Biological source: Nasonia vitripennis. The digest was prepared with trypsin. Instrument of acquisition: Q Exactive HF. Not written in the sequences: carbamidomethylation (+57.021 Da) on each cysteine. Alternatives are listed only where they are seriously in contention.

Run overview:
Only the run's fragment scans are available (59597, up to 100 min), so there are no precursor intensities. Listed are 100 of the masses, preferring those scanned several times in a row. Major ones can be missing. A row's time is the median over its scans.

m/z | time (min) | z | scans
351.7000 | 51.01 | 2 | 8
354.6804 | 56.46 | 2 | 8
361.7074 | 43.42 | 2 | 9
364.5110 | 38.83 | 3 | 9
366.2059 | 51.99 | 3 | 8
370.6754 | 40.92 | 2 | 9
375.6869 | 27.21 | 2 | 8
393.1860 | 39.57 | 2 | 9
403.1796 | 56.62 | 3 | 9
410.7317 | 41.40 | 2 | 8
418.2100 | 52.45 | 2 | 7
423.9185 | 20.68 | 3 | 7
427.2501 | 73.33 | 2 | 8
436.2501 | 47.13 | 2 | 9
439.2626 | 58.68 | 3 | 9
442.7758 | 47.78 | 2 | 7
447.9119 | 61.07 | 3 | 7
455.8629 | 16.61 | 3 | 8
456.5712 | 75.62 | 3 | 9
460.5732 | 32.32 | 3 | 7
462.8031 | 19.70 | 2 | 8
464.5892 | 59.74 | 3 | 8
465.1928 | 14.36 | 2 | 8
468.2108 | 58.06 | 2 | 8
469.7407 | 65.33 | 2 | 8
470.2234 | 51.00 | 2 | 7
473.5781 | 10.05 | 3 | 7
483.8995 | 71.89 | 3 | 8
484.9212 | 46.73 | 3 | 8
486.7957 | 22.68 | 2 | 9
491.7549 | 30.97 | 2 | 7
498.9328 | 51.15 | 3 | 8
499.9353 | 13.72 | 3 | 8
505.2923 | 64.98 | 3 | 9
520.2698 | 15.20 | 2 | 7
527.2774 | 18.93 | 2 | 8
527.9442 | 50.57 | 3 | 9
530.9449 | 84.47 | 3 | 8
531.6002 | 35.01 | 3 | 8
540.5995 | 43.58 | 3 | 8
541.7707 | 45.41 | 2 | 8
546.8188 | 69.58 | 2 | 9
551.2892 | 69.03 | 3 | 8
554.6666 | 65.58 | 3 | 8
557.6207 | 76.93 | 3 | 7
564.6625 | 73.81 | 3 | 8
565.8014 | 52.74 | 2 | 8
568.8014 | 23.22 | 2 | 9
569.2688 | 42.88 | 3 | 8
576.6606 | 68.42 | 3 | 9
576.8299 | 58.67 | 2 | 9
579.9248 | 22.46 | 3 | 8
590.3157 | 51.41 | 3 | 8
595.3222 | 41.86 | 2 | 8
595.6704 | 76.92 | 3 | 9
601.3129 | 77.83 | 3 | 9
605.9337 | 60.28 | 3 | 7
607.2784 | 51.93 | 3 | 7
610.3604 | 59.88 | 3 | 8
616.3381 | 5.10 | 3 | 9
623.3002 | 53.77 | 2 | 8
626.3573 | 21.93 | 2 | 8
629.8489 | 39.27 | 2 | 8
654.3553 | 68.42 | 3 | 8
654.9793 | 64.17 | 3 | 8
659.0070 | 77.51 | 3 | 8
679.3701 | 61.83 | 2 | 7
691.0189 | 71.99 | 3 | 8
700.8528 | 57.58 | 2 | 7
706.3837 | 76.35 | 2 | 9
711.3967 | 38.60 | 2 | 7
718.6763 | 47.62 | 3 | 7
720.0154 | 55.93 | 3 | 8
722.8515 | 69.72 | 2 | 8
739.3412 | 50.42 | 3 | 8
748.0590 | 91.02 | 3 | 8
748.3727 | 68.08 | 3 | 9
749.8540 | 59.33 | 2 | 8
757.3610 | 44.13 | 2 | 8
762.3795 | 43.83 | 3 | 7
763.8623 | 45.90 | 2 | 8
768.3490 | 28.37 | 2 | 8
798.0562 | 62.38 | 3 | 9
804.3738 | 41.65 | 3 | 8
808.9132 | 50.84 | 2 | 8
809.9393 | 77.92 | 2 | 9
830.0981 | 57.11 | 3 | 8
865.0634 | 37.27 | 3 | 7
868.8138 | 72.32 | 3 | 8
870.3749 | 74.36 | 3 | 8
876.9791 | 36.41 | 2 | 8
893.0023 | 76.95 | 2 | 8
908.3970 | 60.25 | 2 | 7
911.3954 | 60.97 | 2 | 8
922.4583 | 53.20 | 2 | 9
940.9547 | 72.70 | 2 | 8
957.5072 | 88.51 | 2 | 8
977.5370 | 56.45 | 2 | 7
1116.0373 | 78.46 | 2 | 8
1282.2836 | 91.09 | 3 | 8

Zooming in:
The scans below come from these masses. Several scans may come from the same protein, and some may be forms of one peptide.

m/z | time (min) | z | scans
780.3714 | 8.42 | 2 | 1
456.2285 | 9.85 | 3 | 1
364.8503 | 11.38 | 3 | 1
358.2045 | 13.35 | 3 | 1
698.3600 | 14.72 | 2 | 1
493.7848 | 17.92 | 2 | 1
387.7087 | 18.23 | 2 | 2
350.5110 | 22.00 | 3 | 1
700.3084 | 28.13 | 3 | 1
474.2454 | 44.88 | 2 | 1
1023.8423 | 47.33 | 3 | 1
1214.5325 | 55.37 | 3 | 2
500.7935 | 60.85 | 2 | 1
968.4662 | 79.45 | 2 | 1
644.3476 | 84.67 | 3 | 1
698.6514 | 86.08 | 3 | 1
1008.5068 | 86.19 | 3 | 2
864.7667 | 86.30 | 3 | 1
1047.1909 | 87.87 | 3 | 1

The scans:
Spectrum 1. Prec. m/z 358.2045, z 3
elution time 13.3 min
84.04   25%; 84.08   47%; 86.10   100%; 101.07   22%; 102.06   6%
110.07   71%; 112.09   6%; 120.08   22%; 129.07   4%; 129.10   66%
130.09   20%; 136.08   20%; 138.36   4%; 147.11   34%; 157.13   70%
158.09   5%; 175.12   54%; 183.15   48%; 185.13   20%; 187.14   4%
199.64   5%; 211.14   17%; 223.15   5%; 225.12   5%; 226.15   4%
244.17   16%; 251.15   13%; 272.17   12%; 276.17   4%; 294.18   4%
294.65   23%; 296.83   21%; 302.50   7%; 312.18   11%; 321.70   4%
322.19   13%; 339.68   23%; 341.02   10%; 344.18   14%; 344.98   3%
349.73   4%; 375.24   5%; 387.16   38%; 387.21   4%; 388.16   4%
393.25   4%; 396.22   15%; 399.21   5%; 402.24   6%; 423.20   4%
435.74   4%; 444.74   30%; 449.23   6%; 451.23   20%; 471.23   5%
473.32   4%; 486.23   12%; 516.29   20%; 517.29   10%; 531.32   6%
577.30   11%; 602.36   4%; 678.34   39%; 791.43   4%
Best candidate: ALPITQHHR - 0.99
Peaks accounted for: {"y1": 175.12, "y2": 312.18, "y3": 449.23, "y3^2": 225.12, "y4": 577.30, "y5": 678.34, "y5^2": 339.68, "y6": 791.43, "y6^2": 396.22, "y7^2": 444.74, "y7^3": 296.83, "b2": 185.13, "y1-17": 158.09, "y6-18^2": 387.21, "y7-18^2": 435.74, "a2": 157.13, "internal-LP-28": 183.15, "internal-LP": 211.14, "immonium Q-17": 84.04, "immonium L/I": 86.10, "immonium Q": 101.07, "immonium H": 110.07, "immonium R-17": 112.09}

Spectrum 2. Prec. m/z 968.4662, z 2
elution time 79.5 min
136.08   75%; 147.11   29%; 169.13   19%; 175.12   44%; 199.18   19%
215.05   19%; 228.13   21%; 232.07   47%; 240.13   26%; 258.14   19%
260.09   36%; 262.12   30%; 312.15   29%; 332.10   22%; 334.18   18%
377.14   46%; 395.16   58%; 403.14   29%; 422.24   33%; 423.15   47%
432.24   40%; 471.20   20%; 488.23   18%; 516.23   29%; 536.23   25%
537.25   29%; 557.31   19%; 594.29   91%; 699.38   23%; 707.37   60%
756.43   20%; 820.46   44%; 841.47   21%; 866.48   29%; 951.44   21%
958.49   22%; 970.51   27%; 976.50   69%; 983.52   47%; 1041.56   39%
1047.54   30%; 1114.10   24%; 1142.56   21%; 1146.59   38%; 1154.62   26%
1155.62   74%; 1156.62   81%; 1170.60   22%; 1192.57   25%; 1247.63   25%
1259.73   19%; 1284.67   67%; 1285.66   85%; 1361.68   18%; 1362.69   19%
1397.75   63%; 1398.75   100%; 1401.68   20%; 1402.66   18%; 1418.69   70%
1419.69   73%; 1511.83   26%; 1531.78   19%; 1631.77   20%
Best candidate: ACGNLGNTYYLLGDFQK isolated at M+2 - 0.99
Peaks accounted for: {"y1": 147.11, "y3": 422.24, "y5": 594.29, "y6": 707.37, "y7": 820.46, "y8": 983.52, "y9": 1146.59, "y10": 1247.63, "y11": 1361.68, "y12": 1418.69, "y13": 1531.78, "b2": 232.07, "b4": 403.14, "b5": 516.23, "y2-17": 258.14, "y12-17": 1401.68, "a5": 488.23, "internal-CGN": 332.10, "immonium Y": 136.08, "y11 M+1": 1362.69, "y12 M+1": 1419.69}

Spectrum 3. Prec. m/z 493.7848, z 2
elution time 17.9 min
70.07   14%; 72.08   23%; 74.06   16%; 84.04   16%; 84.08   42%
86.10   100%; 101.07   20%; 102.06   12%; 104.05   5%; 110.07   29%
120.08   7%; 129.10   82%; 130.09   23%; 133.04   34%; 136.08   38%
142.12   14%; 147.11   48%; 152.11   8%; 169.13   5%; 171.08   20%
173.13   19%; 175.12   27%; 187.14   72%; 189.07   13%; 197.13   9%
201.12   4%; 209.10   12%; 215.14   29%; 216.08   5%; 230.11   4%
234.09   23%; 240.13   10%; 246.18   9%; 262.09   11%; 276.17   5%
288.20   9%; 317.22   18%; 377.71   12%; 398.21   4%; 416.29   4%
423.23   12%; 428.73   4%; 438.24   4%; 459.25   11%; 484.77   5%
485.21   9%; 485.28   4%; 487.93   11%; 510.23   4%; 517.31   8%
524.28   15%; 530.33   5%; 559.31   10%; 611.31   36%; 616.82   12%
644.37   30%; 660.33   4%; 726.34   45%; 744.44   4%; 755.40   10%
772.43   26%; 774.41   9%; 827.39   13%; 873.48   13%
Best candidate: LTQNNVAVK - 0.99
Peaks accounted for: {"y1": 147.11, "y2": 246.18, "y3": 317.22, "y4": 416.29, "y5": 530.33, "y6": 644.37, "y7": 772.43, "y8": 873.48, "b2": 215.14, "y1-18": 129.10, "y1-17": 130.09, "y7-17": 755.40, "y8-17^2": 428.73, "b2-18": 197.13, "a2": 187.14, "precursor-17^2": 485.28, "immonium V": 72.08, "immonium T": 74.06, "immonium Q-17": 84.04, "immonium K-17": 84.08, "immonium L/I": 86.10, "immonium Q": 101.07}
Likely co-fragmented peptide: CTDSTFTR, 2+, precursor 494.21. Ions: y1 175.12, b2 262.09, y2 276.17, y3 423.23, y4 524.28, y5 611.31, y6 726.34, y7 827.39

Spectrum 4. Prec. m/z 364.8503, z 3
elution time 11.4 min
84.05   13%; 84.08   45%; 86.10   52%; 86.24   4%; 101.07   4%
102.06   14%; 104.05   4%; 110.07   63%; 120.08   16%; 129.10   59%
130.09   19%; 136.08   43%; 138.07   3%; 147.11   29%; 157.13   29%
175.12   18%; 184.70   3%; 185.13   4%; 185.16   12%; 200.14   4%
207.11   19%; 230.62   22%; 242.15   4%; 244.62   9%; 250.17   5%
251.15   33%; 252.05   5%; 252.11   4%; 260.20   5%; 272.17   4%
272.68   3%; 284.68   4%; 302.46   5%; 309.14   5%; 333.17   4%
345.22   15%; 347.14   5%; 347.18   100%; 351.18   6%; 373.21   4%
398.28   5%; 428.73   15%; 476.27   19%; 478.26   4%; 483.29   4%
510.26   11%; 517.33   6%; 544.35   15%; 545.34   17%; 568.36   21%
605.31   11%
Best candidate: HNVHEMAVR - 0.99
Peaks accounted for: {"y1": 175.12, "y3": 345.22, "y4": 476.27, "y5": 605.31, "b2": 252.11, "b3": 351.18, "b4^2": 244.62, "b5^2": 309.14, "b3-18": 333.17, "immonium E-18": 84.05, "immonium E": 102.06, "immonium M": 104.05, "immonium H": 110.07}

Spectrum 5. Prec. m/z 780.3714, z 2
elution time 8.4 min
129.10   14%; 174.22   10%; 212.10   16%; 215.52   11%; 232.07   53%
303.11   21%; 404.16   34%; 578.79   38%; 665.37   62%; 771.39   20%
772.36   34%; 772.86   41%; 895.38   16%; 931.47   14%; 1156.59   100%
Best candidate: ACATPQEHPGHQVK - 0.90
Peaks accounted for: {"y6": 665.37, "y8": 931.47, "y10": 1156.59, "y10^2": 578.79, "b2": 232.07, "b3": 303.11, "b4": 404.16, "b8": 895.38, "y1-18": 129.10}

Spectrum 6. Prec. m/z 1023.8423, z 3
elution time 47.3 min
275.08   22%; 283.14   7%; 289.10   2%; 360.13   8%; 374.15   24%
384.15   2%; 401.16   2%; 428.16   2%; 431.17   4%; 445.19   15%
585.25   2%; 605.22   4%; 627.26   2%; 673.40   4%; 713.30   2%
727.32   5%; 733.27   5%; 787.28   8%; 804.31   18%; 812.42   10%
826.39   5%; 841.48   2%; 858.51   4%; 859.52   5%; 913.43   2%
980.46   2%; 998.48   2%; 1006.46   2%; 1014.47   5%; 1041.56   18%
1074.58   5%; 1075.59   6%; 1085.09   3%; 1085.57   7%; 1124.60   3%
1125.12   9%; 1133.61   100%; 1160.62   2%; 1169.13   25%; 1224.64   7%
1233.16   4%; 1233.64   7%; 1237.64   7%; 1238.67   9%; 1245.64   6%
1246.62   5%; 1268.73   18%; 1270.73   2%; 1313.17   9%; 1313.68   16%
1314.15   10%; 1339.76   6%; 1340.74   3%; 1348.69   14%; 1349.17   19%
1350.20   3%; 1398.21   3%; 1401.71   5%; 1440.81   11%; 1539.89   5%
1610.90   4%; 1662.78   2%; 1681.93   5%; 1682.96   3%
Best candidate: unidentified

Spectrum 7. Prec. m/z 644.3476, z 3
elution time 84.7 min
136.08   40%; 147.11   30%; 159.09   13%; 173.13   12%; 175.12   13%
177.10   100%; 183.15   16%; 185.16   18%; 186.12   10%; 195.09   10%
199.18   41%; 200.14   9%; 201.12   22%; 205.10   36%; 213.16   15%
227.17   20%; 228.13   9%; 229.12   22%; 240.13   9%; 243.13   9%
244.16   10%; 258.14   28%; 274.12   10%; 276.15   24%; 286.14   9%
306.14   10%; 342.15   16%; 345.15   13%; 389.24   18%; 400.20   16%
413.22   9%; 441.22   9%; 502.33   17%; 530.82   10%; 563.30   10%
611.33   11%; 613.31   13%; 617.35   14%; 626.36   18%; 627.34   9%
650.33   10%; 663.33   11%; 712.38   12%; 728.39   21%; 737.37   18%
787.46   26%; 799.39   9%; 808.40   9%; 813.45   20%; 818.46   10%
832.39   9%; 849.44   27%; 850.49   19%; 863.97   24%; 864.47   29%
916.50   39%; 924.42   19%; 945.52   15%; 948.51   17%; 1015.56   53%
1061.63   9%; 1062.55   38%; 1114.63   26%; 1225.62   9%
Best candidate: GFTGIFGHVVEGLDLIEK - 0.99
Peaks accounted for: {"y1": 147.11, "y2": 276.15, "y3": 389.24, "y4": 502.33, "y5": 617.35, "y7": 787.46, "y8": 916.50, "y9": 1015.56, "y10": 1114.63, "y11^2": 626.36, "y13^2": 728.39, "y15^2": 813.45, "y16^2": 863.97, "b2": 205.10, "b3": 306.14, "y2-18": 258.14, "b4-18": 345.15, "b8-18": 799.39, "b8-18^2": 400.20, "a2": 177.10, "internal-GH": 195.09, "internal-LI-28": 199.18, "internal-VE-28": 201.12, "internal-LI": 227.17, "internal-VE": 229.12, "internal-IE": 243.13, "internal-VEG": 286.14, "internal-FGH": 342.15, "internal-FGHV": 441.22, "y16^2 M+1": 864.47}

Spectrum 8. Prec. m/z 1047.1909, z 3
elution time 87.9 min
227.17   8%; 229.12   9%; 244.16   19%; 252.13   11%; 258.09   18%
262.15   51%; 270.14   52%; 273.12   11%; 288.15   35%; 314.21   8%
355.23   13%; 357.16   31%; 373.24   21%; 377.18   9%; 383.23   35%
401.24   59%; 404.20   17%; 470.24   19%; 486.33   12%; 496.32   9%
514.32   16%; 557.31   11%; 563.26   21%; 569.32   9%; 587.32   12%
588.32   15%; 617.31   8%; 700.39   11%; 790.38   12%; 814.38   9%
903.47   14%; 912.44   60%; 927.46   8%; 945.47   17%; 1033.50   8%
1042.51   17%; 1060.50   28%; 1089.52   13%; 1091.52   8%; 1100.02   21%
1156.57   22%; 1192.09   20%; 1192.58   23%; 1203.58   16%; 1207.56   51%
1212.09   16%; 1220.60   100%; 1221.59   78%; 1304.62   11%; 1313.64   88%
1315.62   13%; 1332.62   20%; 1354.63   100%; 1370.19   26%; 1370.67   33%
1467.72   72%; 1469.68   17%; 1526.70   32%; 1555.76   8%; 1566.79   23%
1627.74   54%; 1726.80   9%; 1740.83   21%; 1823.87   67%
Best candidate: ISSLLWGALDETLITGHENGELNIWDSR - 0.99
Peaks accounted for: {"y2": 262.15, "y3": 377.18, "y4": 563.26, "y6": 790.38, "y7": 903.47, "y9": 1089.52, "y10": 1203.58, "y11": 1332.62, "y12": 1469.68, "y13": 1526.70, "y14": 1627.74, "y14^2": 814.38, "y15": 1740.83, "y16^2": 927.46, "y18^2": 1042.51, "y19^2": 1100.02, "y20^2": 1156.57, "y21^2": 1192.09, "y22^2": 1220.60, "y23^2": 1313.64, "y24^2": 1370.19, "b3": 288.15, "b4": 401.24, "b5": 514.32, "b6": 700.39, "y18-18^2": 1033.50, "y19-17^2": 1091.52, "y22-17^2": 1212.09, "y23-18^2": 1304.62, "b3-18": 270.14, "b4-18": 383.23, "b5-18": 496.32, "a4": 373.24, "a5": 486.33, "internal-LL": 227.17, "internal-LD": 229.12, "internal-SLL": 314.21}

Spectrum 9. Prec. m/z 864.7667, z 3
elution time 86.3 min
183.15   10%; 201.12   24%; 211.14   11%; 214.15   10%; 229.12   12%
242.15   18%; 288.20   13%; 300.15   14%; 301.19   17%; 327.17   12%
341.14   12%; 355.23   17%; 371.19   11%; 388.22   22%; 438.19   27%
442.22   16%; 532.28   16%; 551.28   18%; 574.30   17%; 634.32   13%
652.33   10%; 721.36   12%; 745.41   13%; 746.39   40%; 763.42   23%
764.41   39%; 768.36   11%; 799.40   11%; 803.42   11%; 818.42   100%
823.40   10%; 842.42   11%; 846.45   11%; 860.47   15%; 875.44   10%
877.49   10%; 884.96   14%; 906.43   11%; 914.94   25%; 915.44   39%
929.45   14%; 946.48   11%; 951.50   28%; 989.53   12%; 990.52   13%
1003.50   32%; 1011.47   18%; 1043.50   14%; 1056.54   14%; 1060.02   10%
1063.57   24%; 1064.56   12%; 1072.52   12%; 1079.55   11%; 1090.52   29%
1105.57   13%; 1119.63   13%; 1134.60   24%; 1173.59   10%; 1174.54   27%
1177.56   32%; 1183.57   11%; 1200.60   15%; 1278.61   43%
Best candidate: unassigned
A peptide near this m/z would explain some peaks: QLLFNFPPDQITSSGQPFWSGPK, 3+, precursor 864.44. Ions: b2 242.15, y3 301.19, b3 355.23, y4 388.22, y5 574.30, b6 763.42, y7 818.42, b7 860.47, y8 946.48, y9 1003.50, y10 1090.52, y11 1177.56, y12 1278.61

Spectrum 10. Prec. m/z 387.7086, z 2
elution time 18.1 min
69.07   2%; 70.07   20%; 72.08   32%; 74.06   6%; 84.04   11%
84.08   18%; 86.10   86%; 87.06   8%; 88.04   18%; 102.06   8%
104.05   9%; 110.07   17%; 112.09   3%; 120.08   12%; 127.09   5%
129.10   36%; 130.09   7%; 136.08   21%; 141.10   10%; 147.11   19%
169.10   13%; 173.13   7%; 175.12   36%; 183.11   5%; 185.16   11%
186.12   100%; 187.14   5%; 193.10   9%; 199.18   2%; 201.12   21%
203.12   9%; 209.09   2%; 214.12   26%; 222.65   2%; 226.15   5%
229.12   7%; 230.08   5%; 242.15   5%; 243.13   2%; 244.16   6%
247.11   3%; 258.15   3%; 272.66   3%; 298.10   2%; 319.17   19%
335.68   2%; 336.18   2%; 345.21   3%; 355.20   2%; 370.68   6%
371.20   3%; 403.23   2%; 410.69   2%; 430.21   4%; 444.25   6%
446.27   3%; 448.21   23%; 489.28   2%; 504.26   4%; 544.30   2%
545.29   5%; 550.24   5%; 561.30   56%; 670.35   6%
Best candidate: NVLEGSR - 0.95
Peaks accounted for: {"y1": 175.12, "y3": 319.17, "y4": 448.21, "y5": 561.30, "b2": 214.12, "y4-18": 430.21, "a1": 87.06, "a2": 186.12, "internal-LE": 243.13, "immonium V": 72.08, "immonium E-18": 84.04, "immonium L/I": 86.10, "immonium E": 102.06, "immonium R-17": 112.09}

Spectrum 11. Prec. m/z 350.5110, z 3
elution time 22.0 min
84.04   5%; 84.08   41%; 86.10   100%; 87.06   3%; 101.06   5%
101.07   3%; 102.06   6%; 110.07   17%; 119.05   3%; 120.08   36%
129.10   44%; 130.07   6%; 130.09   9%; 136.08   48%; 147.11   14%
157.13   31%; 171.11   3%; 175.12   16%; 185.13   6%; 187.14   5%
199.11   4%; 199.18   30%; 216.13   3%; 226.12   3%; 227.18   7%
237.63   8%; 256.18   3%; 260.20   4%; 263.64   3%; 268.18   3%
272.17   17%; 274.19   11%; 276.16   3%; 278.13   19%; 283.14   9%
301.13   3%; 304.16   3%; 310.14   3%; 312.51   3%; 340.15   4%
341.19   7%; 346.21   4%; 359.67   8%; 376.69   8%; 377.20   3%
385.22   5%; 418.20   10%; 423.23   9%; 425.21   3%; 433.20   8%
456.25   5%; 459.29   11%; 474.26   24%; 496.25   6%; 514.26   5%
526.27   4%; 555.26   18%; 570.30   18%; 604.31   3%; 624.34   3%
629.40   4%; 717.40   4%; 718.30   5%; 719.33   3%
Best candidate: AIFYHNER - 0.99
Peaks accounted for: {"y1": 175.12, "y2": 304.16, "y3": 418.20, "y4": 555.26, "y4^2": 278.13, "y5^2": 359.67, "y6^2": 433.20, "b2": 185.13, "a2": 157.13, "internal-YH": 301.13, "immonium E-18": 84.04, "immonium L/I": 86.10, "immonium N": 87.06, "immonium E": 102.06, "immonium H": 110.07, "immonium F": 120.08, "immonium Y": 136.08}

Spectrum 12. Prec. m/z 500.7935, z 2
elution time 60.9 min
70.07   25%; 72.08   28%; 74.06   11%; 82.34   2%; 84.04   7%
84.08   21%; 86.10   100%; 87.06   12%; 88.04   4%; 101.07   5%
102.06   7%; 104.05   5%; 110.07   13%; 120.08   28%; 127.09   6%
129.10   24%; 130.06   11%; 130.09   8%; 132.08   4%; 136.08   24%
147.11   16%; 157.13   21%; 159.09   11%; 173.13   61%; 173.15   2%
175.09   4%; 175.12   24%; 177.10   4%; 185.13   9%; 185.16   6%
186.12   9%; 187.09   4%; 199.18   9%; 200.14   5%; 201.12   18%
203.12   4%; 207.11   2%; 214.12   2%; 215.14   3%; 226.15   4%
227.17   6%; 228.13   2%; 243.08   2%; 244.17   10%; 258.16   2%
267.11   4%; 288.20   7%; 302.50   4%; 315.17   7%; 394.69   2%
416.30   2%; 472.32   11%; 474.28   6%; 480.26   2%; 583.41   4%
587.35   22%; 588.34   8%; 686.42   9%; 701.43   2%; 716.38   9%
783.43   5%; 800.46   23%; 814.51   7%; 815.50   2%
Best candidate: SLNVDAIIR - 0.99
Peaks accounted for: {"y1": 175.12, "y2": 288.20, "y4": 472.32, "y5": 587.35, "y6": 686.42, "y7": 800.46, "b2": 201.12, "b3": 315.17, "y7-17": 783.43, "a2": 173.13, "internal-AI-28": 157.13, "internal-AI": 185.13, "internal-NV-28": 186.12, "internal-II-28": 199.18, "internal-LN-28": 200.14, "internal-NV": 214.12, "internal-II": 227.17, "internal-LN": 228.13, "immonium V": 72.08, "immonium L/I": 86.10, "immonium N": 87.06, "immonium D": 88.04}

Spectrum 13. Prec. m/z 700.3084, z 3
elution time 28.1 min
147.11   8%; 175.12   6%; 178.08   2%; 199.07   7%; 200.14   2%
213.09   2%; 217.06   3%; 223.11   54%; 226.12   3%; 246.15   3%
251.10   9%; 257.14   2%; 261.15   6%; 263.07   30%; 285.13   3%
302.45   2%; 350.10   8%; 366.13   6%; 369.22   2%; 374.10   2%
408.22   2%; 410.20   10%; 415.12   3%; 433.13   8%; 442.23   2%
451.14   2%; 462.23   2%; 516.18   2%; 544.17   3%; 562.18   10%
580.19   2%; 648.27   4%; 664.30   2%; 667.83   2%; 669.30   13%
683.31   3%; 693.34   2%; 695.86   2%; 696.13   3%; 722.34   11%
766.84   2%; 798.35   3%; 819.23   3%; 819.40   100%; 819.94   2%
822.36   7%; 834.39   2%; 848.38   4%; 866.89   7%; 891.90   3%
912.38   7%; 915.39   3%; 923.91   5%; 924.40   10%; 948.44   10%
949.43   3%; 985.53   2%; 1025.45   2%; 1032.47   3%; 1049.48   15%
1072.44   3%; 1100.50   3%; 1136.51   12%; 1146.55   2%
Best candidate: SYDAQGHQGQINDM[Oxidation]QFNK isolated at M+2 - 0.95
Peaks accounted for: {"y1": 147.11, "y2": 261.15, "y3": 408.22, "y5": 683.31, "y6": 798.35, "y7": 912.38, "y8": 1025.45, "y13^2": 766.84, "y16^2": 923.91, "b2": 251.10, "b3": 366.13, "b10": 1072.44, "y7-64": 848.38, "y9-17": 1136.51, "y10-64": 1146.55, "y14-17^2": 822.36, "y16-64^2": 891.90, "y16-17^2": 915.39, "a2": 223.11}

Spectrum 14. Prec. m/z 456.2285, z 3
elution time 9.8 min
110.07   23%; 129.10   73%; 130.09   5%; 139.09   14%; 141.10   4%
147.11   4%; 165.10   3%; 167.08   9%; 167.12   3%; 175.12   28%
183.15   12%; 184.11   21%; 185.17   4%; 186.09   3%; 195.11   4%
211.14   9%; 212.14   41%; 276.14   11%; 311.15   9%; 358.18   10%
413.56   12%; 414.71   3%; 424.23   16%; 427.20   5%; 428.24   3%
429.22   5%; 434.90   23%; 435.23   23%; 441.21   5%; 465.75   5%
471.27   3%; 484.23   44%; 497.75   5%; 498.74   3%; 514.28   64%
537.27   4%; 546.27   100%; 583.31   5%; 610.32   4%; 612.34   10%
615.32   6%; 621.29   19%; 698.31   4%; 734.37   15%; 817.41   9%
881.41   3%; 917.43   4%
Best candidate: M[Oxidation]KPLM[Oxidation]LHGHDR - 0.99
Peaks accounted for: {"y1": 175.12, "y3": 427.20, "y4": 484.23, "y5": 621.29, "y5^2": 311.15, "y6": 734.37, "y7": 881.41, "y7^2": 441.21, "y8^2": 497.75, "y9^2": 546.27, "y10^2": 610.32, "b2": 276.14, "y7-64": 817.41, "y8-64^2": 465.75, "y9-64^2": 514.28, "y9-18^2": 537.27, "b2-64": 212.14, "precursor-64^3": 434.90, "internal-PLM[Oxidation]": 358.18, "internal-PLM[Oxidation]L": 471.27, "immonium H": 110.07, "precursor-64^3 M+1": 435.23}

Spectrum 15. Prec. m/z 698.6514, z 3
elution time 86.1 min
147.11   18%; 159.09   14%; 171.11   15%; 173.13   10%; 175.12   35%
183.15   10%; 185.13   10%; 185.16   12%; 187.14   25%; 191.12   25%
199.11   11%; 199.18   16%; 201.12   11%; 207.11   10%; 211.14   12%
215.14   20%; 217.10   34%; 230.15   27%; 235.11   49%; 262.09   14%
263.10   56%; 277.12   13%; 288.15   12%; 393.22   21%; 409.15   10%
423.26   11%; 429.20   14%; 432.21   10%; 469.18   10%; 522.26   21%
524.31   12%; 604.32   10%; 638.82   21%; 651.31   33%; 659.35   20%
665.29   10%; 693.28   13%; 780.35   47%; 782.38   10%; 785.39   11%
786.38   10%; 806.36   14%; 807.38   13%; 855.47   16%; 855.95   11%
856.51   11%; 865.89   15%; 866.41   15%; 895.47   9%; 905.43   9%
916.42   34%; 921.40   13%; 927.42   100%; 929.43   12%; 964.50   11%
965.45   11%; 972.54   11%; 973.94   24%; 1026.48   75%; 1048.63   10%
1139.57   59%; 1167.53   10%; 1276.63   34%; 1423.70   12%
Best candidate: FDTCFFHLVFEEEFAR - 0.99
Peaks accounted for: {"y1": 175.12, "y3": 393.22, "y4": 522.26, "y5": 651.31, "y6": 780.35, "y7": 927.42, "y8": 1026.48, "y9": 1139.57, "y10": 1276.63, "y10^2": 638.82, "y11": 1423.70, "y14^2": 916.42, "y15^2": 973.94, "b2": 263.10, "b9": 1167.53, "b7-18^2": 469.18, "a2": 235.11, "internal-TC": 262.09, "internal-FE": 277.12, "internal-TCF": 409.15}

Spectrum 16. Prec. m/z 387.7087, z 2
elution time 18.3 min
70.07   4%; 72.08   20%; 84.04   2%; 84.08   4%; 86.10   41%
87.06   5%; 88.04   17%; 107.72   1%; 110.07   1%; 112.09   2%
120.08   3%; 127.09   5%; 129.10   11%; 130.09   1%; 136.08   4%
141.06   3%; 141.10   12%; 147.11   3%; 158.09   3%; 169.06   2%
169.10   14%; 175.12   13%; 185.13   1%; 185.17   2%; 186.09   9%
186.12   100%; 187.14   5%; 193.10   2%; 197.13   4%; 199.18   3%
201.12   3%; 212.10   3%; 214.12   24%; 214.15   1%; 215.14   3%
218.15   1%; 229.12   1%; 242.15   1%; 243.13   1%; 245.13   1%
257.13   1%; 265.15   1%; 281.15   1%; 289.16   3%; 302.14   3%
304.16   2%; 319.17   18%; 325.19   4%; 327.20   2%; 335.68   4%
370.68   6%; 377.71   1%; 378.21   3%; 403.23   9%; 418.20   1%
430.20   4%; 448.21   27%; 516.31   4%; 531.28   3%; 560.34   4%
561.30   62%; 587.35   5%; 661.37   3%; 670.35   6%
The same precursor as scan 10 and at about the same time. Shared peaks include that scan's b2, y1, y3, y4 and y5.
Best candidate: NVLEGSR - 0.80
Peaks accounted for: {"y1": 175.12, "y3": 319.17, "y4": 448.21, "y5": 561.30, "y5^2": 281.15, "b2": 214.12, "b3": 327.20, "y1-17": 158.09, "y2-17": 245.13, "y3-17": 302.14, "y4-18": 430.20, "a1": 87.06, "a2": 186.12, "internal-LE-28": 215.14, "internal-LE": 243.13, "immonium V": 72.08, "immonium E-18": 84.04, "immonium L/I": 86.10, "immonium R-17": 112.09}

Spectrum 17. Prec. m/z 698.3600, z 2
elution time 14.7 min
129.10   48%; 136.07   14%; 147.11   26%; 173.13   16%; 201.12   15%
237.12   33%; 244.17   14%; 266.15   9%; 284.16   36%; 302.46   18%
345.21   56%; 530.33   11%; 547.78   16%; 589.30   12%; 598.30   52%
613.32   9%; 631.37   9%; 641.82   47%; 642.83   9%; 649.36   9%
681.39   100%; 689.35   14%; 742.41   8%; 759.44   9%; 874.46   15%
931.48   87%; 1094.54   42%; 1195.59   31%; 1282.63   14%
Best candidate: ISTYGDQTGKPTK - 0.99
Peaks accounted for: {"y1": 147.11, "y3": 345.21, "y5": 530.33, "y6": 631.37, "y7": 759.44, "y8": 874.46, "y9": 931.48, "y10": 1094.54, "y10^2": 547.78, "y11": 1195.59, "y11^2": 598.30, "y12": 1282.63, "y12^2": 641.82, "b2": 201.12, "y1-18": 129.10, "y7-17": 742.41, "y11-18^2": 589.30, "b3-18": 284.16, "a2": 173.13, "precursor-18^2": 689.35, "immonium Y": 136.07}

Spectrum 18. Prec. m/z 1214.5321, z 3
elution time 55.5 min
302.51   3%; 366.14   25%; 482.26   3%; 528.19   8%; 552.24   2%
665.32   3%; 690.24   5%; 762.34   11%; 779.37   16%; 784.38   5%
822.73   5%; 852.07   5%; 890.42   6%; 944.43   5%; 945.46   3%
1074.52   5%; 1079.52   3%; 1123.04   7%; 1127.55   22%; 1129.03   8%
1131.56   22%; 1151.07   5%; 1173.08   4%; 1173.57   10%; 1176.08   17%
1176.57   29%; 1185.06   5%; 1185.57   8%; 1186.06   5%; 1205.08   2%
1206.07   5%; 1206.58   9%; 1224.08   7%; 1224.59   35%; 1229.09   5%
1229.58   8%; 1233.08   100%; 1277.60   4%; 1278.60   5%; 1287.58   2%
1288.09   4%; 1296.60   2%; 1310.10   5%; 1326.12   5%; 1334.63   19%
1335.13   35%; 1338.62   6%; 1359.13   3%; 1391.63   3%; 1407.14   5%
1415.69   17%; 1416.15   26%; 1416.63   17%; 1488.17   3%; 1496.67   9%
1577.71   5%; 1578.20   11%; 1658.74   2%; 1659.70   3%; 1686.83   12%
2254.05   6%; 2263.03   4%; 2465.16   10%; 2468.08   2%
Best candidate: unknown

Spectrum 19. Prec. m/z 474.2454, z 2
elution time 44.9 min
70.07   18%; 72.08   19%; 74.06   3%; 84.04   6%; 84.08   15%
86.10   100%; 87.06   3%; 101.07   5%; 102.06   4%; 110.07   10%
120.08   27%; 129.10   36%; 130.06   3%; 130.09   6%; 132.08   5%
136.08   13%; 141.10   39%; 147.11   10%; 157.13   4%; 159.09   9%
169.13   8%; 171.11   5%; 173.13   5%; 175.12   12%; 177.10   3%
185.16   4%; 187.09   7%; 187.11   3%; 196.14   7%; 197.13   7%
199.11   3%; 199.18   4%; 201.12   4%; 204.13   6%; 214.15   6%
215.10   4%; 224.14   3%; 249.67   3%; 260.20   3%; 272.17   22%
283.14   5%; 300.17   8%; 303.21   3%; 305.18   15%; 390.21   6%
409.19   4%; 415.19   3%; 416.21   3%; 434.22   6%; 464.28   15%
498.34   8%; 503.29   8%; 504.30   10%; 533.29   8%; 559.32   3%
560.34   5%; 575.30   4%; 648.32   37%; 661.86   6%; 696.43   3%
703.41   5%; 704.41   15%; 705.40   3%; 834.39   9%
Best candidate: LWDVETGK - 0.99
Peaks accounted for: {"y1": 147.11, "y2": 204.13, "y3": 305.18, "y4": 434.22, "y5": 533.29, "y6": 648.32, "y7": 834.39, "b2": 300.17, "b3": 415.19, "y1-18": 129.10, "y1-17": 130.09, "y2-17": 187.11, "y7-17^2": 409.19, "a2": 272.17, "internal-DV": 215.10, "immonium V": 72.08, "immonium T": 74.06, "immonium E-18": 84.04, "immonium K-17": 84.08, "immonium L/I": 86.10, "immonium E": 102.06, "immonium W": 159.09}

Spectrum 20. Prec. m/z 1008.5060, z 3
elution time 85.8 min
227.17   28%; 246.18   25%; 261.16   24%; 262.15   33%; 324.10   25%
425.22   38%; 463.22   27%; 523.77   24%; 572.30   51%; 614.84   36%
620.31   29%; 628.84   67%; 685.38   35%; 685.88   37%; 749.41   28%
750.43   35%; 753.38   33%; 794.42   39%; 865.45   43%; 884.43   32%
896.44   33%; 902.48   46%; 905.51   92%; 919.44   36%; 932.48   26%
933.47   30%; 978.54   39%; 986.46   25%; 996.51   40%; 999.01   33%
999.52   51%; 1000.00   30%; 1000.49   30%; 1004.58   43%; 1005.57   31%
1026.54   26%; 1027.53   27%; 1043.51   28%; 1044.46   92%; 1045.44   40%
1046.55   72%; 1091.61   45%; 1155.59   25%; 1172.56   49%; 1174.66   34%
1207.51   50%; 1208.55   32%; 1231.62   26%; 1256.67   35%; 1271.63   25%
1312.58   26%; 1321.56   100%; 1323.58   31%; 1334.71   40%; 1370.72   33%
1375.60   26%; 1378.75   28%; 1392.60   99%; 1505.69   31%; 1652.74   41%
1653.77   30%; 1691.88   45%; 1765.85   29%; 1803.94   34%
Best candidate: LPNHIAASQNPILFLANYCMSQLYSR isolated at M+2 - 0.99
Peaks accounted for: {"y2": 262.15, "y3": 425.22, "y6": 753.38, "y7": 884.43, "y8": 1044.46, "y9": 1207.51, "y10": 1321.56, "y11": 1392.60, "y12": 1505.69, "y13": 1652.74, "y14": 1765.85, "b9": 932.48, "b10": 1046.55, "b10^2": 523.77, "b11^2": 572.30, "b12": 1256.67, "b12^2": 628.84, "b13^2": 685.38, "y11-17": 1375.60, "y22-18^2": 1271.63, "b13^2 M+1": 685.88}

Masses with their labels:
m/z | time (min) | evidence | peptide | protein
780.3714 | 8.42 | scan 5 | ACATPQEHPGHQVK | Uncharacterized protein (A0A7M7QIN9)
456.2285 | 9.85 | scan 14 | M[Oxidation]KPLM[Oxidation]LHGHDR | Eukaryotic translation initiation factor 3 subunit I (A0A7M7T8S0)
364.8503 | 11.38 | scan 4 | HNVHEMAVR | Pre-mRNA-splicing factor SYF1 (A0A7M7H612)
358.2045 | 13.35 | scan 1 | ALPITQHHR | Pre-mRNA-splicing factor SYF1 (A0A7M7H612)
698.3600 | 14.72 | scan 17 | ISTYGDQTGKPTK | Uncharacterized protein (A0A7M7QIN9)
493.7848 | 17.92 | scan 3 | LTQNNVAVK | Uncharacterized protein (A0A7M7QIN9)
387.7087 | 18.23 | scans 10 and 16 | NVLEGSR | Eukaryotic translation initiation factor 3 subunit I (A0A7M7T8S0)
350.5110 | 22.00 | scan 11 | AIFYHNER | G-protein-signaling modulator 2 (A0A7M7QF42)
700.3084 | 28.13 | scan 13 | SYDAQGHQGQINDM[Oxidation]QFNK isolated at M+2 | Eukaryotic translation initiation factor 3 subunit I (A0A7M7T8S0)
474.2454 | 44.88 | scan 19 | LWDVETGK | Eukaryotic translation initiation factor 3 subunit I (A0A7M7T8S0)
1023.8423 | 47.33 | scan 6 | no label | -
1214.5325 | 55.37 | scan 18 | no label | -
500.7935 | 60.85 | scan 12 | SLNVDAIIR | Pre-mRNA-splicing factor SYF1 (A0A7M7H612)
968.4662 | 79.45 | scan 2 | ACGNLGNTYYLLGDFQK isolated at M+2 | G-protein-signaling modulator 2 (A0A7M7QF42)
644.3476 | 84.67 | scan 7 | GFTGIFGHVVEGLDLIEK | Uncharacterized protein (A0A7M7QIN9)
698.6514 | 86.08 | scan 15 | FDTCFFHLVFEEEFAR | Eukaryotic translation initiation factor 3 subunit I (A0A7M7T8S0)
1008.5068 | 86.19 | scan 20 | LPNHIAASQNPILFLANYCMSQLYSR isolated at M+2 | Uncharacterized protein (A0A7M7QIN9)
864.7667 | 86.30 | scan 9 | no label | -
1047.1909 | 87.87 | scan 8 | ISSLLWGALDETLITGHENGELNIWDSR | Eukaryotic translation initiation factor 3 subunit I (A0A7M7T8S0)

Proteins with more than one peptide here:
- Scans 1, 4 and 12: 3 peptides of Pre-mRNA-splicing factor SYF1 (A0A7M7H612). These scans cover residues 142-150, 162-170 and 240-248 of its 851 residues.
- Scans 2 and 11: 2 peptides of G-protein-signaling modulator 2 (100122113, A0A7M7QF42). These scans cover residues 204-228 of its 614 residues.
- Scans 3, 5, 7, 17 and 20: 5 peptides of Uncharacterized protein (A0A7M7QIN9). These scans cover residues 124-132, 164-177, 332-357 and 623-653 of its 663 residues.
- Scans 8, 10, 13, 14, 15 and 19: 6 peptides of Eukaryotic translation initiation factor 3 subunit I (A0A7M7T8S0). These scans cover residues 1-11, 78-85, 143-177, 182-199 and 266-281 of its 326 residues. Scan 16 may belong here too.